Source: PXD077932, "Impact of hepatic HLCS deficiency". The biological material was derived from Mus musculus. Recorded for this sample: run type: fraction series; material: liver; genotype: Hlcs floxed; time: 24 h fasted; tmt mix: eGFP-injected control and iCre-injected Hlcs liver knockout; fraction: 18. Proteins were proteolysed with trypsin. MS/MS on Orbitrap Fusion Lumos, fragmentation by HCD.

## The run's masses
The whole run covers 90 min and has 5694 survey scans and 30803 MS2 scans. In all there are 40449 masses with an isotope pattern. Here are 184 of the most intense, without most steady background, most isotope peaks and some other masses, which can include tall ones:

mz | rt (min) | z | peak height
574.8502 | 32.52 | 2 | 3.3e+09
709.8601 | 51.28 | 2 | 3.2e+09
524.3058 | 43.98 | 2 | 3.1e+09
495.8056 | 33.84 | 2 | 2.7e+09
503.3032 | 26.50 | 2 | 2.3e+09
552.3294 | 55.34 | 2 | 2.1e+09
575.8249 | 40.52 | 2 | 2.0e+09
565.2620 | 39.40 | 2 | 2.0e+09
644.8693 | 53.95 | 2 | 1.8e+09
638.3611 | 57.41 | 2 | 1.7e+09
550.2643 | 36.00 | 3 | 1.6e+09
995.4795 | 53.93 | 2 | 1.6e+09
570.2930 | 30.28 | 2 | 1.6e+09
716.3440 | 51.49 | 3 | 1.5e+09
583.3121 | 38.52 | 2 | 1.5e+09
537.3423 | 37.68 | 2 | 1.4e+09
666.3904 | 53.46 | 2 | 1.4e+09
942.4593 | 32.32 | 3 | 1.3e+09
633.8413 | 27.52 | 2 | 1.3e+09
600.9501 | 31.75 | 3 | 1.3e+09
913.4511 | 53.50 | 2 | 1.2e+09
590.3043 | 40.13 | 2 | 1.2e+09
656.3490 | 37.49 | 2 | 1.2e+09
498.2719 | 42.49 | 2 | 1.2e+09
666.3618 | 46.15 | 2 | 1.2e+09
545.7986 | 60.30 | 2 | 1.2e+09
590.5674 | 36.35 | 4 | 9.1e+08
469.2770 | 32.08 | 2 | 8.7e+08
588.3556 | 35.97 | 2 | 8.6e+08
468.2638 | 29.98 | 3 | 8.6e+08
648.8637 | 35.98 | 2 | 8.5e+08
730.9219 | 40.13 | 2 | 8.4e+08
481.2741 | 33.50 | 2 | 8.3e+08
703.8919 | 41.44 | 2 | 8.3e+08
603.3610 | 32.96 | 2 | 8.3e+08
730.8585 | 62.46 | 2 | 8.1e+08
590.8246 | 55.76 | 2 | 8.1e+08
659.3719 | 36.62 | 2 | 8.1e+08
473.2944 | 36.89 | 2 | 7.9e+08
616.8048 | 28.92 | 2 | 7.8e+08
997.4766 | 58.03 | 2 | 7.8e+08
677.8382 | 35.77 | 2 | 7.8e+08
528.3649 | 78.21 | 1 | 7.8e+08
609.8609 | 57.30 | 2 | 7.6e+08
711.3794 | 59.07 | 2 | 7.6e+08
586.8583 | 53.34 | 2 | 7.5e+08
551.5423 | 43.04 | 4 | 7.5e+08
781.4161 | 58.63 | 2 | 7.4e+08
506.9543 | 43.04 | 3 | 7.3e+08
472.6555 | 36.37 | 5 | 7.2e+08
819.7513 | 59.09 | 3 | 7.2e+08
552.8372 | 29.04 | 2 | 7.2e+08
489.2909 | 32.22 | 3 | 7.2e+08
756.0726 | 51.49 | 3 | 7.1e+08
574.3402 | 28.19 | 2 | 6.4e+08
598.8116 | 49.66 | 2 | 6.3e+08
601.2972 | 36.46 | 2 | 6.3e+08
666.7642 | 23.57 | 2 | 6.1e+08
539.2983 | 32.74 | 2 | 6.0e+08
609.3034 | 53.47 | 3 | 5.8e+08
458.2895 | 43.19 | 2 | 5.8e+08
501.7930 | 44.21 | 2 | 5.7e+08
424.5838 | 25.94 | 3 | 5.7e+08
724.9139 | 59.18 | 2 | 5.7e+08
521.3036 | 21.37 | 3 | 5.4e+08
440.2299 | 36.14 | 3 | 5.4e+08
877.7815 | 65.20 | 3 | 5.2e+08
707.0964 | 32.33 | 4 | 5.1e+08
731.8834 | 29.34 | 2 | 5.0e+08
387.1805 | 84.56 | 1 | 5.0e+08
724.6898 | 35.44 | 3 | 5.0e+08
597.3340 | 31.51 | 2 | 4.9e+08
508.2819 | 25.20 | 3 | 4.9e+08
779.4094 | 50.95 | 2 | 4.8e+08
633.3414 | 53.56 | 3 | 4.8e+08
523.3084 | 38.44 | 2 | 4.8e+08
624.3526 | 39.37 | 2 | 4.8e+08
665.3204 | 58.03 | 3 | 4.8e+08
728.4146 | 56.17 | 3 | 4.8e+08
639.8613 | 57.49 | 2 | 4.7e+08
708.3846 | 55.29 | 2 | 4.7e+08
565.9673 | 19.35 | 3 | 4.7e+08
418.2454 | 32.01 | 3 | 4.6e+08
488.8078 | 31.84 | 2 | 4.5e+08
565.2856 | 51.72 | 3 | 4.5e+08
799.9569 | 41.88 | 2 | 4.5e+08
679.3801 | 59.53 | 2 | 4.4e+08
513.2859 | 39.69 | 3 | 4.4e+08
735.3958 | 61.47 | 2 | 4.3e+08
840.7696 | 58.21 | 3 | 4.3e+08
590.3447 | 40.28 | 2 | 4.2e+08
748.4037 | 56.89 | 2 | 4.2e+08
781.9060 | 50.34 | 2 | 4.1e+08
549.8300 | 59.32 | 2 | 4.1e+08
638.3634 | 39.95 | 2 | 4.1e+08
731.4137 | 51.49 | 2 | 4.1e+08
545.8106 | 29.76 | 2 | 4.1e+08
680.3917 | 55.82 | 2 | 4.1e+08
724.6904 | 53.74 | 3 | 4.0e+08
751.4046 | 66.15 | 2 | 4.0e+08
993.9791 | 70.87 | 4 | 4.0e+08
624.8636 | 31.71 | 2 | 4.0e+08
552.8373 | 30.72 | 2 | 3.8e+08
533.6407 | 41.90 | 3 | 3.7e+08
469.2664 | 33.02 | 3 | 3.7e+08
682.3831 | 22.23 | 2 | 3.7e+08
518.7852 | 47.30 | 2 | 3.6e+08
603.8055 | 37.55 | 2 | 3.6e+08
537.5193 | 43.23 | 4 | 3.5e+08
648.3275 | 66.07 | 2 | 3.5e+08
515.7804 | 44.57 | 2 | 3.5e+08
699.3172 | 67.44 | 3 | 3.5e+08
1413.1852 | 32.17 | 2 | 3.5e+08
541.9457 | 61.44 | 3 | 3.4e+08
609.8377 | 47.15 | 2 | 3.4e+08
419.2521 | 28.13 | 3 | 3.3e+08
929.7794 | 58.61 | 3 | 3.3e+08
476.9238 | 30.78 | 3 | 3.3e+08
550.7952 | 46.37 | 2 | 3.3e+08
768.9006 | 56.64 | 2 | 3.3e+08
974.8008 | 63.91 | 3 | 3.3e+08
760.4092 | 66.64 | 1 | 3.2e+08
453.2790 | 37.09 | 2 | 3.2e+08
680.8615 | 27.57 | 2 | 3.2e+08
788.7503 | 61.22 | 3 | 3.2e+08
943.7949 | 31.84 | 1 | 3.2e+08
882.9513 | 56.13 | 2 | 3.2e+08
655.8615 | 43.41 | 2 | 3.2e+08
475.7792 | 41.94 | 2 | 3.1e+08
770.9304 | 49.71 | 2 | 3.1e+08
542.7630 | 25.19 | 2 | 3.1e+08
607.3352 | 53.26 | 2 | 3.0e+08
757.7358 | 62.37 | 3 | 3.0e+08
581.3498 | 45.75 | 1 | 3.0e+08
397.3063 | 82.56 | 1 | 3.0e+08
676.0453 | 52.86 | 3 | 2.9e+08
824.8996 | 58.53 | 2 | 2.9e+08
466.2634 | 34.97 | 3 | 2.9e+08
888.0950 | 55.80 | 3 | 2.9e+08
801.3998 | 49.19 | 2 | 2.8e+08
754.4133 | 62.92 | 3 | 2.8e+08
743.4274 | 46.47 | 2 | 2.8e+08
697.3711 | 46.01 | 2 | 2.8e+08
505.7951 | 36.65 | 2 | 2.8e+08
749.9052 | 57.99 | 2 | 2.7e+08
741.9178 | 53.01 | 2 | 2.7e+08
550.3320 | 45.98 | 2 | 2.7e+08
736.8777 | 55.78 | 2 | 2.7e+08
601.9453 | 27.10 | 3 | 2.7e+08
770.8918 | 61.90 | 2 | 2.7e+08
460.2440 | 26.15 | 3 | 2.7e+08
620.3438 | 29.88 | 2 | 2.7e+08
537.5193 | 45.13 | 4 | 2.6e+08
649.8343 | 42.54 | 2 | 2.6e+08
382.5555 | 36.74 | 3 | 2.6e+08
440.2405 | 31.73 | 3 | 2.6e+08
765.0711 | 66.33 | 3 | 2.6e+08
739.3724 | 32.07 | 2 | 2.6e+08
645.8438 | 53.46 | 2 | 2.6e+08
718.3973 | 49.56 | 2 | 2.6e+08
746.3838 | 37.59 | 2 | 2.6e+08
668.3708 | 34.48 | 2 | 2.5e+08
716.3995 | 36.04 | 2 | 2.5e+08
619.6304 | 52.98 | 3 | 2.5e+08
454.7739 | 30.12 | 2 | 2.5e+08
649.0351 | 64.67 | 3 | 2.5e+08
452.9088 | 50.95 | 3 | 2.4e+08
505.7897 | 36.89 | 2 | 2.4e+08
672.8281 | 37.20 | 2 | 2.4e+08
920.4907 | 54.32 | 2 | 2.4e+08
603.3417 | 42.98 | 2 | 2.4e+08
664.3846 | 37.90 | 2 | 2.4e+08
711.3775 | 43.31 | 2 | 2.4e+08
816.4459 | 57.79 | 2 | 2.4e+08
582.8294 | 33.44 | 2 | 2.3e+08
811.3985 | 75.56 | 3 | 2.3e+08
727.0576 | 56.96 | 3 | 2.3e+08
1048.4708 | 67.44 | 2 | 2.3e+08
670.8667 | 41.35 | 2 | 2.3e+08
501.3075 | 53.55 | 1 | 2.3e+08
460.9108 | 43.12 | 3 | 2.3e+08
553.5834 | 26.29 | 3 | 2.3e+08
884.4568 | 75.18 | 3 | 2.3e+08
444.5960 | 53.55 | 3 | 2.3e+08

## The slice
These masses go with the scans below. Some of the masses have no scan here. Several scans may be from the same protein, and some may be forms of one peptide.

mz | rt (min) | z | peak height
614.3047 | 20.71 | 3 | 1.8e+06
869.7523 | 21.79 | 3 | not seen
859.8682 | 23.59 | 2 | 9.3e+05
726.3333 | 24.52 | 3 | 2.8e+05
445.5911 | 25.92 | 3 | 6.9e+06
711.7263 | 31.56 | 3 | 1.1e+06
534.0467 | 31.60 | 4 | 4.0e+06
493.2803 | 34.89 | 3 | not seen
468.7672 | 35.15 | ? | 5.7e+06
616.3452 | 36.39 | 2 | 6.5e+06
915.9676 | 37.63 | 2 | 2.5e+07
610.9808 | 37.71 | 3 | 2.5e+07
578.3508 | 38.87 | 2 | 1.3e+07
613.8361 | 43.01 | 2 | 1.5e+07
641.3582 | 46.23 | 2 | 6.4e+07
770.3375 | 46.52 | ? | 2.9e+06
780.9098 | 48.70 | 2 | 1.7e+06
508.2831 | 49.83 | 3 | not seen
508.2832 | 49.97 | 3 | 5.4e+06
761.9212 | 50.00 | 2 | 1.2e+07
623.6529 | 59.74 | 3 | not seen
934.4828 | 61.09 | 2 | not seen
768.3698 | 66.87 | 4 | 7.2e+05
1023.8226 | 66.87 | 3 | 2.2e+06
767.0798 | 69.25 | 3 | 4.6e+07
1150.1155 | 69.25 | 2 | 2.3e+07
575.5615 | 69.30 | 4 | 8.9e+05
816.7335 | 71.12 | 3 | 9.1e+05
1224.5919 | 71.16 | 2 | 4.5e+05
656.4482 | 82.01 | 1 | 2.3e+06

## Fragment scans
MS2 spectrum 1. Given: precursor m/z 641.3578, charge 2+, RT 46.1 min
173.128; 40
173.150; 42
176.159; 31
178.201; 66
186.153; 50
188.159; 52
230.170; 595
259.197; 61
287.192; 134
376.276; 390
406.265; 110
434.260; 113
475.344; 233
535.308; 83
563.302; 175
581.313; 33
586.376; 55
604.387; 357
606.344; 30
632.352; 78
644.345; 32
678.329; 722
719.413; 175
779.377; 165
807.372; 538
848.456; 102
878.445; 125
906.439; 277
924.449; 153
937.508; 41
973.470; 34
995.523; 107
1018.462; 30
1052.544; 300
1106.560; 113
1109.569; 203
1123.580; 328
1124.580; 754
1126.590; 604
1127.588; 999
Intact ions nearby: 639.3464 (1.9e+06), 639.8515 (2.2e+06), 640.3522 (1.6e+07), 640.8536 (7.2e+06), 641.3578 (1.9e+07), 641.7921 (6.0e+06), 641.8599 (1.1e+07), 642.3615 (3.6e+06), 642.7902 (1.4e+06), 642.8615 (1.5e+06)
Ion assignments:
y1: 376.276
y2: 475.344
y3: 604.387
y4: 719.413
y5: 848.456
y6: 995.523
b1: 287.192
b2: 434.260
b3: 563.302
b4: 678.329
b5: 807.372
b6: 906.439
y3-H2O: 586.376
a1: 259.197
a2: 406.265
a3: 535.308
a5: 779.377
a6: 878.445
prec-H2O^2: 632.352
cleaved tag: 230.170
Likeliest peptide: [+229.1629]-GFEDEVK[+229.1629]
How sure: 0.99

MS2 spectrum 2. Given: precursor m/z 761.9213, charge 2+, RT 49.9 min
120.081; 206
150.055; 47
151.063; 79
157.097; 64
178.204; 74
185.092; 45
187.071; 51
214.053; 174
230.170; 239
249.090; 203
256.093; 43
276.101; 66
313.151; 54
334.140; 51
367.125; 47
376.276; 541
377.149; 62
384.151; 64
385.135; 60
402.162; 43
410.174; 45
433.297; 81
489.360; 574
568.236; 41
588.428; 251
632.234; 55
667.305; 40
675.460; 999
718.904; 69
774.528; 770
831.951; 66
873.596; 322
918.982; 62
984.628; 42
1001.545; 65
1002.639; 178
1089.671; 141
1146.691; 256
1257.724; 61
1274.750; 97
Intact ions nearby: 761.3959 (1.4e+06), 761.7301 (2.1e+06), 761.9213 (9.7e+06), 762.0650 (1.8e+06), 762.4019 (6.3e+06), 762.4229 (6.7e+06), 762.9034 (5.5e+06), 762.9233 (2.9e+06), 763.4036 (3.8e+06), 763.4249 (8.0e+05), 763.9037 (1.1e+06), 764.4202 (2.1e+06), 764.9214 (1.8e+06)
Ion assignments:
y1: 376.276
y2: 489.360
y3: 588.428
y4: 675.460
y5: 774.528
y6: 873.596
y7: 1002.639
y8: 1089.671
y9: 1146.691
y10: 1274.750
b2: 249.090
b3: 377.149
y7-H2O: 984.628
y10-NH3: 1257.724
b2-CH4SO: 185.092
b3-CH4SO: 313.151
b6-H2O: 632.234
internal-M[+15.9949]Q: 276.101
internal-QGSE: 402.162
cleaved tag: 230.170
Likeliest peptide: TM[+15.9949]QGSEVVSVLK[+229.1629]
How sure: 0.99

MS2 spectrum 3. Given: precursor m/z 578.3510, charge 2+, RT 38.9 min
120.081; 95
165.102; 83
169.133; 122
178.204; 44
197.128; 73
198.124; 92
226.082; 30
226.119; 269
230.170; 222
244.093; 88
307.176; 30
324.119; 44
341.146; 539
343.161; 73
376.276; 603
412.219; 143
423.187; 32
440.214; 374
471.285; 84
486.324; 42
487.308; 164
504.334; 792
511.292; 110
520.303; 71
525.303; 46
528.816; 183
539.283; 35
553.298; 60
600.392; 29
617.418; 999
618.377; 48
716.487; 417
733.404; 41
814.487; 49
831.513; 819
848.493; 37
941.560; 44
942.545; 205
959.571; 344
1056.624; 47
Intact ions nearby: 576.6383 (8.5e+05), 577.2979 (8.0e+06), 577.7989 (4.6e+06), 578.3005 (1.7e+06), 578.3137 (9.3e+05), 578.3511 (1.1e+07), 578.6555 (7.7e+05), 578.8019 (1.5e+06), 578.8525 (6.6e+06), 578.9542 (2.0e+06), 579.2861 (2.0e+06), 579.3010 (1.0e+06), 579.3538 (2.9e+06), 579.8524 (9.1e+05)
Ion assignments:
y1: 376.276
y2: 504.334
y3: 617.418
y4: 716.487
y5: 831.513
y6: 959.571
y7: 1056.624
y7^2: 528.816
b2: 197.128
b4: 440.214
b5: 539.283
y2-H2O: 486.324
y2-NH3: 487.308
y3-NH3: 600.392
y5-NH3: 814.487
y6-H2O: 941.560
y6-NH3: 942.545
y6-H2O^2: 471.285
y7-NH3^2: 520.303
b3-H2O: 307.176
b4-NH3: 423.187
a2: 169.133
a4: 412.219
internal-PQ-CO: 198.124
internal-PQ: 226.119
internal-QD: 244.093
internal-PQD: 341.146
internal-QDV: 343.161
internal-PQDVL: 553.298
cleaved tag: 230.170
Likeliest peptide: VPQDVLQK[+229.1629]
How sure: 0.99

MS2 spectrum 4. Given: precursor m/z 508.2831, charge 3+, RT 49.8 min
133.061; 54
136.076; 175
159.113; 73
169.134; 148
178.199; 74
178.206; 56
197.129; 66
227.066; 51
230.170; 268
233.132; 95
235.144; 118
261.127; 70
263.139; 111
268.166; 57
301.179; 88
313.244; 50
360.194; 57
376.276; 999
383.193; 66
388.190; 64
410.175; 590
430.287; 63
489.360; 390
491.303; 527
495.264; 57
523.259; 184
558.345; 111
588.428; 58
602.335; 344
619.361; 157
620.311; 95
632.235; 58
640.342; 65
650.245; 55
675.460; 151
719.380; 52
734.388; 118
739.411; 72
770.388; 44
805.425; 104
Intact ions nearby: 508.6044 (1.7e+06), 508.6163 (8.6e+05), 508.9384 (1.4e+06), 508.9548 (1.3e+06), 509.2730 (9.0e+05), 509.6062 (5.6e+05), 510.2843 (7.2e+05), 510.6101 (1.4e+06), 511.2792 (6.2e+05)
The same neutral mass as scan 2, at another charge and at about the same time. Recurring here: scan 2's y1, y2, y3 and y4.
Ion assignments:
y1: 376.276
y2: 489.360
y3: 588.428
y4: 675.460
b6: 650.245
b6-H2O: 632.235
cleaved tag: 230.170
Likeliest peptide: TM[+15.9949]QGSEVVSVLK[+229.1629]
How sure: 0.90

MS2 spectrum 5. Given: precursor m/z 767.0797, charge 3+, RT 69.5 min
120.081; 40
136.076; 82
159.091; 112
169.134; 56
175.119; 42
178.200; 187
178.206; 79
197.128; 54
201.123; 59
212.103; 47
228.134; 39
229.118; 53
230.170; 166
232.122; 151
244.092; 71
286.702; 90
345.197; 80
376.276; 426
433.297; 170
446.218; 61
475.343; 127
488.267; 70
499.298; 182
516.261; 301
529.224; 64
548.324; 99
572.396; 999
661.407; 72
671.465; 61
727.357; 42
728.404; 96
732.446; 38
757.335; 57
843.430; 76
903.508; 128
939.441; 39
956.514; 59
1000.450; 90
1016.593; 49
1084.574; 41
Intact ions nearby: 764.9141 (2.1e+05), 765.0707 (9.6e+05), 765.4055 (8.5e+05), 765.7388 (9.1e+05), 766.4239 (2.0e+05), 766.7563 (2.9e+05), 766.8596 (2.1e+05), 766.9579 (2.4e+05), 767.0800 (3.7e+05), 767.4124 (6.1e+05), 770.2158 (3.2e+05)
Ion assignments:
y1: 376.276
y2: 475.343
y3: 572.396
y3^2: 286.702
y4: 671.465
b2: 229.118
b5: 529.224
b7: 757.335
y18-H2O^2: 1084.574
b9-H2O: 939.441
a2: 201.123
internal-VP-CO: 169.134
internal-VP: 197.128
internal-LN: 228.134
internal-NE: 244.092
cleaved tag: 230.170
Likeliest peptide: LDGNELDLSLSDLNEVPVK[+229.1629]
How sure: 0.90

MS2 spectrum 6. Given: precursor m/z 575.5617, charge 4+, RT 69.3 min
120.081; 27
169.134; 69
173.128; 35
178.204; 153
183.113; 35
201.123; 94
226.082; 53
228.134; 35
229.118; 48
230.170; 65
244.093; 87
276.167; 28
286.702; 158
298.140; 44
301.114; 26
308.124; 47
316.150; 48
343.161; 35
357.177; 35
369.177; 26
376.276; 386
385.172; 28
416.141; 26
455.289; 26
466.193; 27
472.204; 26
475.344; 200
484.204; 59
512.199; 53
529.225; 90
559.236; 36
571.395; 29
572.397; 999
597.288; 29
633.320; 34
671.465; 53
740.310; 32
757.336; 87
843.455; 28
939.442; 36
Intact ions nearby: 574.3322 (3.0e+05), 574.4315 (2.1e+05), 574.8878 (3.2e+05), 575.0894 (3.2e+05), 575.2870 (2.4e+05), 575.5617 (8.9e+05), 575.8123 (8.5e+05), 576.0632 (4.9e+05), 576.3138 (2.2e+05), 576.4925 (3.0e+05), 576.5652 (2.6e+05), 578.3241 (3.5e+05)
Same neutral mass as scan 5, in a different charge state and at about the same time. Recurring here: scan 5's b2, b5, b7, y1, y2, y3, y3^2 and y4.
Ion assignments:
y1: 376.276
y2: 475.344
y3: 572.397
y3^2: 286.702
y4: 671.465
b2: 229.118
b5: 529.225
b7: 757.336
b5-NH3: 512.199
b7-NH3: 740.310
b9-H2O: 939.442
a2: 201.123
internal-NE-H2O: 226.082
internal-LN: 228.134
internal-NE: 244.093
internal-DLS-H2O: 298.140
internal-GNE: 301.114
internal-DLS: 316.150
internal-DLN: 343.161
internal-NEL: 357.177
internal-DGNE: 416.141
internal-NELD: 472.204
cleaved tag: 230.170
Likeliest peptide: LDGNELDLSLSDLNEVPVK[+229.1629]
How sure: 0.90

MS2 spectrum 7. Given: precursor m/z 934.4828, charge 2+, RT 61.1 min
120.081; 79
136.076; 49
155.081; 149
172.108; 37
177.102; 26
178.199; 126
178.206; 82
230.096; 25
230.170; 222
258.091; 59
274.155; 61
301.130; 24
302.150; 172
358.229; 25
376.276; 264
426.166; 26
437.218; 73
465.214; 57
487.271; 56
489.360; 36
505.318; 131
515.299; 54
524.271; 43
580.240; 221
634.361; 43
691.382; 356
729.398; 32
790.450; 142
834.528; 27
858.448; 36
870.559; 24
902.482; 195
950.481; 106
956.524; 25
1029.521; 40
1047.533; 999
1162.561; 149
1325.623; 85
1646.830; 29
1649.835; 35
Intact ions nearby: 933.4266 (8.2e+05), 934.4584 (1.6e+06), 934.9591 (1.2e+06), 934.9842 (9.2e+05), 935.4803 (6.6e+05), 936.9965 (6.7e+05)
Ion assignments:
y1: 376.276
y2: 489.360
b1: 358.229
b2: 487.271
b4: 729.398
b5: 858.448
prec-CH4SO^2: 902.482
cleaved tag: 230.170
Likeliest peptide: [+229.1629]-QELEEM[+15.9949]MENLK[+229.1629]
How sure: 0.50
Other possibilities: [+229.1629]-QELEEMM[+15.9949]ENLK[+229.1629], 0.40

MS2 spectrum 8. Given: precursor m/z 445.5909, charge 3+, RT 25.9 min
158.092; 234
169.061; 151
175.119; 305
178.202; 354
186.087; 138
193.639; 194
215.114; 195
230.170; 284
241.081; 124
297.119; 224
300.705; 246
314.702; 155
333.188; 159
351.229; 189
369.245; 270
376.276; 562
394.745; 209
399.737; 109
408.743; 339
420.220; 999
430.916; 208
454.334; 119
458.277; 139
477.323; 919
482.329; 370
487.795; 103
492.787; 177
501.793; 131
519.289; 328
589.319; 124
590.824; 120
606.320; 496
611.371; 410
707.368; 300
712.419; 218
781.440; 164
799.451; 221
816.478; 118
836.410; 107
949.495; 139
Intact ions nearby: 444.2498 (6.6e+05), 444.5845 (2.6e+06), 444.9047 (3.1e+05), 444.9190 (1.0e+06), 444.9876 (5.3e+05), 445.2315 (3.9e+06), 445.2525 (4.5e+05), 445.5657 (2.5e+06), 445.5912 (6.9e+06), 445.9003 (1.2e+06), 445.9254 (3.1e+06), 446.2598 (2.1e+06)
Ion assignments:
y1: 175.119
y3: 333.188
y4: 420.220
y5: 519.289
y6: 606.320
y7: 707.368
y8: 836.410
y9: 949.495
b1^2: 193.639
b3^2: 314.702
b5: 816.478
b5^2: 408.743
b6^2: 458.277
b7^2: 501.793
y1-NH3: 158.092
y2-NH3: 215.114
b2-NH3: 482.329
b3-NH3: 611.371
b4-NH3: 712.419
b5-NH3: 799.451
b5-H2O^2: 399.737
b7-H2O^2: 492.787
cleaved tag: 230.170
Likeliest peptide: [+229.1629]-RLETSVSTGR
How sure: 0.99

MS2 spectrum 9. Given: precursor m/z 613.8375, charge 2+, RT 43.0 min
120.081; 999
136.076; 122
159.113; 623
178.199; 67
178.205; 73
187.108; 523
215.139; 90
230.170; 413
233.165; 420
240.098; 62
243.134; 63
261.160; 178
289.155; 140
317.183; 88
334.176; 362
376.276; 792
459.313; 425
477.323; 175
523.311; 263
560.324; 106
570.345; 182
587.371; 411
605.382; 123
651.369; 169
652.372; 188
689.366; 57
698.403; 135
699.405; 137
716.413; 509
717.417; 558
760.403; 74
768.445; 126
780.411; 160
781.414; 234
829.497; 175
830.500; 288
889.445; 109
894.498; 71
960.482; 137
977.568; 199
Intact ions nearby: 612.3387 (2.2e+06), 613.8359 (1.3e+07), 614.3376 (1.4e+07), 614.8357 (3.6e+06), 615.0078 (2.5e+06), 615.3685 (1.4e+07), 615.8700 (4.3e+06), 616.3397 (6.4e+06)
Ion assignments:
y1: 376.276
y2: 523.311
y3: 651.369
y4: 780.411
b2: 187.108
b3: 334.176
y2-CH4SO: 459.313
y3-CH4SO: 587.371
y4-CH4SO: 716.413
y5-CH4SO: 829.497
a2: 159.113
immonium F: 120.081
cleaved tag: 230.170
Likeliest peptide: SVFLEQM[+15.9949]K[+229.1629]
How sure: 0.99

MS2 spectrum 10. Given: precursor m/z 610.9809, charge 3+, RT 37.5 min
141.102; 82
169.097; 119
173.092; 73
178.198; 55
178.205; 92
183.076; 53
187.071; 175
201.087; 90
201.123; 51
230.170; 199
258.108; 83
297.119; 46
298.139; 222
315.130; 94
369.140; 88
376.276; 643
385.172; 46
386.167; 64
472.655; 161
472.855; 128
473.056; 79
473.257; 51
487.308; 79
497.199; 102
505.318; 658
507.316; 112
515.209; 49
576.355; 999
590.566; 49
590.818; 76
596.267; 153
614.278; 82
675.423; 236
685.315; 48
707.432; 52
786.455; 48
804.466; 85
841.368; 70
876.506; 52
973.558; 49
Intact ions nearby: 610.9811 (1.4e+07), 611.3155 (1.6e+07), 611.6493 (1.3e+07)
Ion assignments:
y1: 376.276
y2: 505.318
y3: 576.355
y4: 675.423
y5: 804.466
b2: 201.087
b3: 258.108
b5: 515.209
b6: 614.278
b7: 685.315
y2-H2O: 487.308
y5-H2O: 786.455
b2-H2O: 183.076
b4-H2O: 369.140
b5-H2O: 497.199
b6-H2O: 596.267
b9-H2O: 841.368
a2: 173.092
internal-PA-CO: 141.102
internal-PA: 169.097
internal-GE: 187.071
internal-GEQ-H2O: 297.119
internal-PAE: 298.139
internal-GEQ: 315.130
internal-SPAE: 385.172
internal-AGEQ: 386.167
cleaved tag: 230.170
Likeliest peptide: EAGEQVASSPAEVAEK[+229.1629]
How sure: 0.99

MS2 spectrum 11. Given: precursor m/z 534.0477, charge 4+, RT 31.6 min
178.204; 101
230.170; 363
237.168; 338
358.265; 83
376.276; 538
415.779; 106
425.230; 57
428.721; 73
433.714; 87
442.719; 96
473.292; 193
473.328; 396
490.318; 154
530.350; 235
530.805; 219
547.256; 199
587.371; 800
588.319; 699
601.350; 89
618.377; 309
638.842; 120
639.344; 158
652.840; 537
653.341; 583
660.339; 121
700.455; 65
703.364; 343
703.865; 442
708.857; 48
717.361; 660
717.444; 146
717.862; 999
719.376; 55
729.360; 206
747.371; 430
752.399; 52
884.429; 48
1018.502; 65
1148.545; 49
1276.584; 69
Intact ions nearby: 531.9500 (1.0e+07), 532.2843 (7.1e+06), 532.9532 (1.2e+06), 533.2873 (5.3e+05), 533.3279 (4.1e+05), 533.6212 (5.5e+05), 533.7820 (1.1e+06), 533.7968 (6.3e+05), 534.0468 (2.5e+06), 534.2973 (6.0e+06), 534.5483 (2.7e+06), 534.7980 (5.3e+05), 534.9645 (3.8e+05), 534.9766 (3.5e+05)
Ion assignments:
y1: 376.276
y2: 473.328
y2^2: 237.168
y3: 530.350
y4: 587.371
y5: 700.455
b1: 358.265
b3^2: 415.779
b4^2: 473.292
b5^2: 530.805
b6^2: 588.319
b7^2: 652.840
b8^2: 717.361
cleaved tag: 230.170
b7^2 iso1: 653.341
b8^2 iso1: 717.862
Likeliest peptide: [+229.1629]-KK[+229.1629]DDDDEEIGGPK[+229.1629]
How sure: 0.85
Other possibilities: K[+229.1629]K[+229.1629]DDDDEEIGGPK[+229.1629], 0.10

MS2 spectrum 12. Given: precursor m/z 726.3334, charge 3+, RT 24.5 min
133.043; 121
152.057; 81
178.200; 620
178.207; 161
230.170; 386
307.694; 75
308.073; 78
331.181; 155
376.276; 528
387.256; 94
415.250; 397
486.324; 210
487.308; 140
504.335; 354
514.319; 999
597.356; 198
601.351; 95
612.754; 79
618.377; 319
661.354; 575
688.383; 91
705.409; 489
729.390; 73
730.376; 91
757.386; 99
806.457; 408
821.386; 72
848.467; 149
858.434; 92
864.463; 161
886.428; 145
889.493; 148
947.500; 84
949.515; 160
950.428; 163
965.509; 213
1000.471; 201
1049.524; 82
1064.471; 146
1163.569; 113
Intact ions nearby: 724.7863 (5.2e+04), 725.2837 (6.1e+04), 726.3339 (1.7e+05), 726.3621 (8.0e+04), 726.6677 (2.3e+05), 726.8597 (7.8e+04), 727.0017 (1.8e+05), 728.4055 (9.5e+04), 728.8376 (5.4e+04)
Ion assignments:
y1: 376.276
y2: 504.335
y3: 618.377
y4: 705.409
y5: 806.457
b3: 415.250
b4: 514.319
b5: 661.354
b6: 821.386
b7: 950.428
b8: 1064.471
y2-H2O: 486.324
y2-NH3: 487.308
y3-NH3: 601.351
y4-NH3: 688.383
y6-CH4SO: 889.493
y7-CH4SO: 1049.524
y8-CH4SO: 1163.569
b5-CH4SO: 597.356
b6-CH4SO: 757.386
b7-CH4SO: 886.428
b8-CH4SO: 1000.471
a3: 387.256
internal-M[+15.9949]C[+57.0215]: 308.073
immonium C(cam): 133.043
cleaved tag: 230.170
Likeliest peptide: [+229.1629]-GGAVM[+15.9949]C[+57.0215]ENC[+57.0215]M[+15.9949]TSNQK[+229.1629]
How sure: 0.99

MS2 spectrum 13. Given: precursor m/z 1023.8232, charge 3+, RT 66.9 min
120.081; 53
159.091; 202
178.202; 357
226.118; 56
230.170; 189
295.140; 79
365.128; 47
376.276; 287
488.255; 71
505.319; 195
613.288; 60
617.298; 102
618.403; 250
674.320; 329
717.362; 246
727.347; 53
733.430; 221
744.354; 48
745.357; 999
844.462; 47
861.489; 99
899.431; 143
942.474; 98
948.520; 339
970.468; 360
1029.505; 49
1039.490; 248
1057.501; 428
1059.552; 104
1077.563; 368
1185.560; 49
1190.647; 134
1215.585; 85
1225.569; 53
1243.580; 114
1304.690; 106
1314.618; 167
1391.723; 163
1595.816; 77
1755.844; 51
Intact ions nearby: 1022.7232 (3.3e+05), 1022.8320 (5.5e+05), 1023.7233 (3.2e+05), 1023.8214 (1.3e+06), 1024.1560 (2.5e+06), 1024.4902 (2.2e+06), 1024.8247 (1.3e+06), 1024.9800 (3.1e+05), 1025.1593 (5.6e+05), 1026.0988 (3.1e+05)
Ion assignments:
y1: 376.276
y2: 505.319
y3: 618.403
y4: 733.430
y5: 861.489
y6: 948.520
y7: 1077.563
y8: 1190.647
y9: 1304.690
y10: 1391.723
y12: 1595.816
y13: 1755.844
b2: 488.255
b3: 617.298
b4: 674.320
b5: 745.357
b7: 899.431
b8: 970.468
b9: 1057.501
b10: 1243.580
b11: 1314.618
y5-NH3: 844.462
y7-H2O: 1059.552
b5-H2O: 727.347
b9-H2O: 1039.490
b10-H2O: 1225.569
a5: 717.362
a8: 942.474
a9: 1029.505
a10: 1215.585
internal-GAP: 226.118
internal-C[+57.0215]GF: 365.128
immonium F: 120.081
immonium W: 159.091
cleaved tag: 230.170
Likeliest peptide: [+229.1629]-EEEGAPGASWAC[+57.0215]GFSNLESQDLEK[+229.1629]
How sure: 0.99

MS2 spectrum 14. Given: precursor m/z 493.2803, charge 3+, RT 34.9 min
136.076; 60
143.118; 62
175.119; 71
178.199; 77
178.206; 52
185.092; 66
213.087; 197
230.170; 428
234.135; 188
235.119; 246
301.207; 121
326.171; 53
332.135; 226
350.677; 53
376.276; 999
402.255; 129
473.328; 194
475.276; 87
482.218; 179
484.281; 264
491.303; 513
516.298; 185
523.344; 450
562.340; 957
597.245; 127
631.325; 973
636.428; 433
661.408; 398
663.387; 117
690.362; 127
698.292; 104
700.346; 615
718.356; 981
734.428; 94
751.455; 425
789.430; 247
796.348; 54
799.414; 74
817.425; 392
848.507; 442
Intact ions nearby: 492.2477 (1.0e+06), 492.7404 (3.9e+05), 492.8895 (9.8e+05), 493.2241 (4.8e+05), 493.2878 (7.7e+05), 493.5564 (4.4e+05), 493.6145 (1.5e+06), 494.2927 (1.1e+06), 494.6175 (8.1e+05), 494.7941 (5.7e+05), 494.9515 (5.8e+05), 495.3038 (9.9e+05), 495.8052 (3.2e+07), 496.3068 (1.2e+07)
Ion assignments:
y1: 376.276
y2: 491.303
y3: 562.340
y4: 661.408
b1: 301.207
b2: 402.255
b3: 516.298
b4: 631.325
b5: 718.356
b6: 817.425
b5-H2O: 700.346
b6-H2O: 799.414
a5: 690.362
a6: 789.430
cleaved tag: 230.170
Likeliest peptide: [+229.1629]-ATNDSVVADK[+229.1629]
How sure: 0.99

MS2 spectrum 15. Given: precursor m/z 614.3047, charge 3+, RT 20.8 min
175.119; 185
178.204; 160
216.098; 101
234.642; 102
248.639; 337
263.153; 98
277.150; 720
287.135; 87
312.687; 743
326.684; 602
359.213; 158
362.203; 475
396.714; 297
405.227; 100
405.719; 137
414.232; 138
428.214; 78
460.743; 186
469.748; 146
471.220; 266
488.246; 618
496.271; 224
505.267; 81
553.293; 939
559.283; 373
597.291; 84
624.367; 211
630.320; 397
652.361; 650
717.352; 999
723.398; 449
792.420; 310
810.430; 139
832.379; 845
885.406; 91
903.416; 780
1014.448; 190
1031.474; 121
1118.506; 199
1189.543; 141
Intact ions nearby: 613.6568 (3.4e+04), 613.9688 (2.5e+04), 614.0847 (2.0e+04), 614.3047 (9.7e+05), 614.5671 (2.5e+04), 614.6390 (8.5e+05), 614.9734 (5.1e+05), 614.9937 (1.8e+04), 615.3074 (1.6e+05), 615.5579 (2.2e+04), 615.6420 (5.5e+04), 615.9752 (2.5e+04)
Ion assignments:
y1: 175.119
y4: 488.246
y5: 559.283
y6: 630.320
y7: 717.352
y8: 832.379
y9: 903.416
y10: 1031.474
y11: 1118.506
y12: 1189.543
b1: 359.213
b2: 496.271
b2^2: 248.639
b3: 553.293
b3^2: 277.150
b4: 652.361
b4^2: 326.684
b5: 723.398
b5^2: 362.203
b6: 810.430
b6^2: 405.719
b7^2: 469.748
b8^2: 505.267
y2-NH3: 287.135
y4-NH3: 471.220
y9-H2O: 885.406
y10-NH3: 1014.448
b6-H2O: 792.420
b6-H2O^2: 396.714
b7-H2O^2: 460.743
b10-H2O^2: 597.291
a4: 624.367
internal-SQ: 216.098
Likeliest peptide: [+229.1629]-EHGVASQADSAAPSER
How sure: 0.99

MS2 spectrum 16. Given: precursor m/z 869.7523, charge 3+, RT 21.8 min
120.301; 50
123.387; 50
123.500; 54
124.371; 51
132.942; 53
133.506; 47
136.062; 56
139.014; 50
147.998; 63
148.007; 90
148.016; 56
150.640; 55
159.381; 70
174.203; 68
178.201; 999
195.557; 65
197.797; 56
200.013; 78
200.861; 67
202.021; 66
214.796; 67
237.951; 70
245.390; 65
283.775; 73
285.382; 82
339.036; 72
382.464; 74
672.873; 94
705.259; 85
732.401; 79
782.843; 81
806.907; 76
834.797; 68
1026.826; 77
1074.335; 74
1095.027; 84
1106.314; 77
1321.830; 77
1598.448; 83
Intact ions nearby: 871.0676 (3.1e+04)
Ion assignments: none made
Likeliest peptide: none found

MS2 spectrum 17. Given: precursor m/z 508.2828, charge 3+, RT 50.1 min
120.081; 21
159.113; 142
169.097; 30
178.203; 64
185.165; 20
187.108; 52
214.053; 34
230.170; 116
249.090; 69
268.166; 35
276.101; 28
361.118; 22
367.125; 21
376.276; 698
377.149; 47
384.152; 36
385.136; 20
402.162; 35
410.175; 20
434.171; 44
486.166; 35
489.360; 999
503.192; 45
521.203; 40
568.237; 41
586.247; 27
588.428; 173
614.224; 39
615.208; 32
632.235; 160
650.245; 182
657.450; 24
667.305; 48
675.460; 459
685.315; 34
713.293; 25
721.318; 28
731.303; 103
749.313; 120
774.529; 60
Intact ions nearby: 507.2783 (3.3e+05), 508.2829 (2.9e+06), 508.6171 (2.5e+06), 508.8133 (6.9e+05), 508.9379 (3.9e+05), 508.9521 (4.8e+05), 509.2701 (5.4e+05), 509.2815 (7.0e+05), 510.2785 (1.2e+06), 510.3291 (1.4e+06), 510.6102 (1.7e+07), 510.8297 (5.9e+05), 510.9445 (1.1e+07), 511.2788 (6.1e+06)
The same precursor as scan 4 and at about the same time. Recurring here: scan 4's b6, y1, y2, y3 and y4.
Ion assignments:
y1: 376.276
y2: 489.360
y3: 588.428
y4: 675.460
y5: 774.529
b2: 249.090
b3: 377.149
b4: 434.171
b5: 521.203
b6: 650.245
b7: 749.313
y4-H2O: 657.450
b5-H2O: 503.192
b6-CH4SO: 586.247
b6-H2O: 632.235
b7-CH4SO: 685.315
b7-H2O: 731.303
a7: 721.318
internal-VS-CO: 159.113
internal-VS-H2O: 169.097
internal-VS: 187.108
internal-M[+15.9949]Q: 276.101
internal-QGSE: 402.162
cleaved tag: 230.170
Likeliest peptide: TM[+15.9949]QGSEVVSVLK[+229.1629]
How sure: 0.99

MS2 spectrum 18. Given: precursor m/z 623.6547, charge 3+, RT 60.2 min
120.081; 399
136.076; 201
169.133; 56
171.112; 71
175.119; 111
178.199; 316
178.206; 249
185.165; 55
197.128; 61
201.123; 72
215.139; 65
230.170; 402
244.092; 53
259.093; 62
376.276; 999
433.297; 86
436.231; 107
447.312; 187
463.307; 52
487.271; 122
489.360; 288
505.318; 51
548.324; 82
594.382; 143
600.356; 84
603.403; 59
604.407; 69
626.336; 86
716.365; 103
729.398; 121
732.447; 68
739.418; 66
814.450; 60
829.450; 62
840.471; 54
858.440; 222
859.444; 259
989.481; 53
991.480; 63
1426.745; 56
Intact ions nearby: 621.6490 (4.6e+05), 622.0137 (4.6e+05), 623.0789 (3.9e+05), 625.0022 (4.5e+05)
Ion assignments:
y1: 376.276
y2: 489.360
y3: 603.403
y4: 732.447
b2: 487.271
b3: 600.356
b4: 729.398
b5: 858.440
b6: 989.481
cleaved tag: 230.170
y3 iso1: 604.407
b5 iso1: 859.444
Likeliest peptide: [+229.1629]-QELEEMM[+15.9949]ENLK[+229.1629] as its M+1 isotope
How sure: 0.95

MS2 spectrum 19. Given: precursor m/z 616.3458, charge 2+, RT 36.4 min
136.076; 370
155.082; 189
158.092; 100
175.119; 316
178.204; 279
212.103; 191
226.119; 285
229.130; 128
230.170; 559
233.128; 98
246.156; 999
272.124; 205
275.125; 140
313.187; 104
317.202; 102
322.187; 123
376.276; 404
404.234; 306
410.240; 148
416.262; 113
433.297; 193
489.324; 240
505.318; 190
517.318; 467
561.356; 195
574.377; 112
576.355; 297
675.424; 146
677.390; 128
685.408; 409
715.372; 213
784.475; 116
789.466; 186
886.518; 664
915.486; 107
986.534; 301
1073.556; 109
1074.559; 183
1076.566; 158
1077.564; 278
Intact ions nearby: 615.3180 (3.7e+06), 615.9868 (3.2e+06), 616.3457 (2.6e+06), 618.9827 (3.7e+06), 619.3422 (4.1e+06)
Ion assignments:
y1: 175.119
y2: 246.156
y7: 715.372
y9: 915.486
b1: 317.202
b2: 404.234
b3: 517.318
b5: 685.408
b6: 784.475
b8: 986.534
y1-NH3: 158.092
y2-NH3: 229.130
a3: 489.324
cleaved tag: 230.170
Likeliest peptide: [+229.1629]-SSLPAVSDAR
How sure: 0.99

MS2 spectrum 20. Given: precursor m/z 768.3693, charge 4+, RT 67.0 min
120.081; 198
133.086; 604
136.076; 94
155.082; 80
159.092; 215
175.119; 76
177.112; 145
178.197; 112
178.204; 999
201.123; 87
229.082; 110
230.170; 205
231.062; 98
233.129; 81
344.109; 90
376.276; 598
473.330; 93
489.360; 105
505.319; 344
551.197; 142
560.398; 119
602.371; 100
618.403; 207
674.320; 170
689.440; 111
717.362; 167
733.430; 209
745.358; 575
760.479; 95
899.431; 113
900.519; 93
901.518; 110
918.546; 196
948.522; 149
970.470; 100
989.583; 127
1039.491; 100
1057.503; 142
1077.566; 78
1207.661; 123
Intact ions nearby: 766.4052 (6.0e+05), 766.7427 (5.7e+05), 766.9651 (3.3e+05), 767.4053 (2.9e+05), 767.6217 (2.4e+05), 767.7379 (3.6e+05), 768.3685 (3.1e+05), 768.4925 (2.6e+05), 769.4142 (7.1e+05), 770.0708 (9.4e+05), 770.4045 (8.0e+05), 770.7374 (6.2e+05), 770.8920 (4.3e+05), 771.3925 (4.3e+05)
Ion assignments:
y1: 376.276
y2: 505.319
y3: 618.403
y4: 733.430
y6: 948.522
y7: 1077.566
b4: 674.320
b5: 745.358
b7: 899.431
b8: 970.470
b9: 1057.503
b9-H2O: 1039.491
a5: 717.362
internal-PG: 155.082
immonium F: 120.081
immonium W: 159.092
cleaved tag: 230.170
Likeliest peptide: [+229.1629]-EEEGAPGASWAC[+57.0215]GFSNLESQDLEK[+229.1629] as its M+1 isotope
How sure: 0.90

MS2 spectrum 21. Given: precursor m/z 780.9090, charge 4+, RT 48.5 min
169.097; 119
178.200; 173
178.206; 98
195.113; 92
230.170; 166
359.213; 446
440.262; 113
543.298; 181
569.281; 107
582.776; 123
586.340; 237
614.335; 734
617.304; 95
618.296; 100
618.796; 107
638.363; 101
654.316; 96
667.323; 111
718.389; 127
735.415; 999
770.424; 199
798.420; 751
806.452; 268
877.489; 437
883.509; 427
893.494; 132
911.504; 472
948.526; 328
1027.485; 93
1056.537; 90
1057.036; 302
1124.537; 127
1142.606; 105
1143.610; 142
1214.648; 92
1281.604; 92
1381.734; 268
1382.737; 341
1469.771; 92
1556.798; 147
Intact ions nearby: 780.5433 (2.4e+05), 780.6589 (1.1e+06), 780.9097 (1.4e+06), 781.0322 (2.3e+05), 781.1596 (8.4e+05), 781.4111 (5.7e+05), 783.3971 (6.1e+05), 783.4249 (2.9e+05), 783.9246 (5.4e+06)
Ion assignments:
y4: 440.262
y6: 638.363
y7: 735.415
y8: 806.452
y9: 877.489
y10: 948.526
y12: 1142.606
y15: 1381.734
y22^2: 1056.537
b1: 359.213
b3: 543.298
b4: 614.335
b6: 798.420
b7: 911.504
y7-NH3: 718.389
b7-H2O: 893.494
a4: 586.340
a6: 770.424
a7: 883.509
internal-AP: 169.097
internal-PP: 195.113
cleaved tag: 230.170
y22^2 iso1: 1057.036
y12 iso1: 1143.610
y15 iso1: 1382.737
Likeliest peptide: [+229.1629]-EPSAPSIPPPAYQSSPAAGHAAAPPTPAPR as its M+1 isotope
How sure: 0.90

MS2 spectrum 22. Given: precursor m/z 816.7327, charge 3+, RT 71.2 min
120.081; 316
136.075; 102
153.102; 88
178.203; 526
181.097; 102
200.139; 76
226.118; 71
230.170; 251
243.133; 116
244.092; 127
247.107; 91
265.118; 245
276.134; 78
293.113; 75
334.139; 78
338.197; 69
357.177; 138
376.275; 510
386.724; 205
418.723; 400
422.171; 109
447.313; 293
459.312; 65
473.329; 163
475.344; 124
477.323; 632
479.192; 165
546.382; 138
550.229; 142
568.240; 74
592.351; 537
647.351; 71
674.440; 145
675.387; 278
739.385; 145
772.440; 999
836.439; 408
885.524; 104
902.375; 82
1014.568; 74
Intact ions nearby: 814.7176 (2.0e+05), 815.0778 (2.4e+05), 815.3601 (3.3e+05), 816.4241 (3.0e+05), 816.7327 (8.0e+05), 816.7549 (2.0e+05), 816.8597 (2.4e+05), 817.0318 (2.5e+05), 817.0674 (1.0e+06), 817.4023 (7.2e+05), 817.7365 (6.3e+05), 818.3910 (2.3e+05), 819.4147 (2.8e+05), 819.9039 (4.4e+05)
Ion assignments:
y1: 376.275
y2: 477.323
y3: 592.351
y4: 739.385
y5: 836.439
y5^2: 418.723
b2: 293.113
b5: 568.240
y2-H2O: 459.312
y4-CH4SO: 675.387
y5-CH4SO: 772.440
y5-CH4SO^2: 386.724
y6-CH4SO: 885.524
y7-CH4SO: 1014.568
b3-H2O: 422.171
b4-H2O: 479.192
b5-H2O: 550.229
a2: 265.118
internal-EI: 243.133
internal-EN: 244.092
internal-FGA: 276.134
internal-FGE: 334.139
internal-IEN: 357.177
immonium F: 120.081
immonium Y: 136.075
cleaved tag: 230.170
Likeliest peptide: EYFGAFGEIENIELPM[+15.9949]DTK[+229.1629]
How sure: 0.90

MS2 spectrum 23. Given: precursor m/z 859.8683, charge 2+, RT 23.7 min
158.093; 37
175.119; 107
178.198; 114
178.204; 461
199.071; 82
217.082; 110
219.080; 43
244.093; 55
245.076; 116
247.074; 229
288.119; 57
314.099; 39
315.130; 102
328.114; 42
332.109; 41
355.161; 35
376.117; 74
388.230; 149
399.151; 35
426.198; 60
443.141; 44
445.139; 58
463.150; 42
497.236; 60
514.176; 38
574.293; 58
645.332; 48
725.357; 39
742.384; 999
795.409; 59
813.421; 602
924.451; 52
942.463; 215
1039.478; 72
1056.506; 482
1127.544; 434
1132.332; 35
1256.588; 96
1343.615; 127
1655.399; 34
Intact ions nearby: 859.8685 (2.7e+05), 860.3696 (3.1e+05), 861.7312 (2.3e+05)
Ion assignments:
y1: 175.119
y4: 388.230
y6: 574.293
y7: 645.332
y8: 742.384
y9: 813.421
y10: 942.463
y11: 1056.506
y12: 1127.544
y13: 1256.588
y14: 1343.615
b2: 247.074
b3: 376.117
b4: 463.150
y1-NH3: 158.093
y8-NH3: 725.357
y9-H2O: 795.409
y10-H2O: 924.451
y11-NH3: 1039.478
b4-H2O: 445.139
a2: 219.080
internal-ES-H2O: 199.071
internal-ES: 217.082
internal-NE: 244.093
internal-DE: 245.076
internal-SEA: 288.119
internal-DES-H2O: 314.099
internal-EAN: 315.130
internal-DES: 332.109
internal-PAGE: 355.161
internal-PAGEA: 426.198
internal-PAGEAA: 497.236
Likeliest peptide: MDESEANEAPAGEAAAR
How sure: 0.99

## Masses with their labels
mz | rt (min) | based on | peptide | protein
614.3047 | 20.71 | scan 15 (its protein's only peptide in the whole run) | [+229.1629]-EHGVASQADSAAPSER | Dnajc2 (rests on one peptide)
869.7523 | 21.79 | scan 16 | unknown | -
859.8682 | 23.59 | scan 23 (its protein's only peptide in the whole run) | MDESEANEAPAGEAAAR | Oxr1 (or a close relative) (rests on one peptide)
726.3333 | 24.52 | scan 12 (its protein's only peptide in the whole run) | [+229.1629]-GGAVM[+15.9949]C[+57.0215]ENC[+57.0215]M[+15.9949]TSNQK[+229.1629] | Gatad2a (rests on one peptide)
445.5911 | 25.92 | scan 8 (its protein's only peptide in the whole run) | [+229.1629]-RLETSVSTGR | Pex11a (rests on one peptide)
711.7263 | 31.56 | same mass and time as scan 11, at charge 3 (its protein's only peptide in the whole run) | [+229.1629]-KK[+229.1629]DDDDEEIGGPK[+229.1629] (site uncertain) | Naa15 (rests on one peptide)
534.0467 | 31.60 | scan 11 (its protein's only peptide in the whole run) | [+229.1629]-KK[+229.1629]DDDDEEIGGPK[+229.1629] (site uncertain) | Naa15 (rests on one peptide)
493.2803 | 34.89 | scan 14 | [+229.1629]-ATNDSVVADK[+229.1629] | Psmb10
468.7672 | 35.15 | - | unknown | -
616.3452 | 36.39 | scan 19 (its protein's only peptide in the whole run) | [+229.1629]-SSLPAVSDAR | Wasf2 (rests on one peptide)
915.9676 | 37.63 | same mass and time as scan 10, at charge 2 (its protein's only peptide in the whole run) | EAGEQVASSPAEVAEK[+229.1629] | Hibadh (rests on one peptide)
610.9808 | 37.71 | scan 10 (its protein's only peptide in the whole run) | EAGEQVASSPAEVAEK[+229.1629] | Hibadh (rests on one peptide)
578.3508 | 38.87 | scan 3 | VPQDVLQK[+229.1629] | Sephs1
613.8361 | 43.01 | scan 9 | SVFLEQM[+15.9949]K[+229.1629] | Bzw1
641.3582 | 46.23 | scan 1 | [+229.1629]-GFEDEVK[+229.1629] | Bzw1
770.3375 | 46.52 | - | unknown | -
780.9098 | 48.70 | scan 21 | [+229.1629]-EPSAPSIPPPAYQSSPAAGHAAAPPTPAPR as its M+1 isotope | Pdcd6ip
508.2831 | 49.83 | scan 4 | TM[+15.9949]QGSEVVSVLK[+229.1629] | Pdcd6ip
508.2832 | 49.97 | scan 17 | TM[+15.9949]QGSEVVSVLK[+229.1629] | Pdcd6ip
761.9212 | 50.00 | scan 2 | TM[+15.9949]QGSEVVSVLK[+229.1629] | Pdcd6ip
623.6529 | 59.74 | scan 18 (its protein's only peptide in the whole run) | [+229.1629]-QELEEMM[+15.9949]ENLK[+229.1629] as its M+1 isotope | Ugt1a5 (rests on one peptide)
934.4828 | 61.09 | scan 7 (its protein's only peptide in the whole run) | [+229.1629]-QELEEM[+15.9949]MENLK[+229.1629] (site uncertain) | Ugt1a5 (rests on one peptide)
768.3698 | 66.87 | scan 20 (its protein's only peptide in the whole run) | [+229.1629]-EEEGAPGASWAC[+57.0215]GFSNLESQDLEK[+229.1629] as its M+1 isotope | Tbcc (rests on one peptide)
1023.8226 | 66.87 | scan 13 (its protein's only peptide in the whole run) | [+229.1629]-EEEGAPGASWAC[+57.0215]GFSNLESQDLEK[+229.1629] | Tbcc (rests on one peptide)
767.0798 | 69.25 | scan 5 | LDGNELDLSLSDLNEVPVK[+229.1629] | Lrrc59
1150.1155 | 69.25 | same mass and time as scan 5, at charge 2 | LDGNELDLSLSDLNEVPVK[+229.1629] | Lrrc59
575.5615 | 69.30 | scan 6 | LDGNELDLSLSDLNEVPVK[+229.1629] | Lrrc59
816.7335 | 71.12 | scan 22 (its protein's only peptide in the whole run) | EYFGAFGEIENIELPM[+15.9949]DTK[+229.1629] | Hnrnpdl (rests on one peptide)
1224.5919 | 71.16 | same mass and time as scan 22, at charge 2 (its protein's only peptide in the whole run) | EYFGAFGEIENIELPM[+15.9949]DTK[+229.1629] | Hnrnpdl (rests on one peptide)
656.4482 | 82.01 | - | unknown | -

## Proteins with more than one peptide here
- Scans 1 and 9: 2 peptides of eIF5-mimic protein 2 (Bzw1, Q9CQC6). These scans cover residues 127-133 and 391-398 of its 419 residues.
- Scans 2, 4, 17 and 21: 2 peptides of Programmed cell death 6-interacting protein (Pdcd6ip, Q9WU78). These scans cover residues 542-553 and 716-745 of its 869 residues.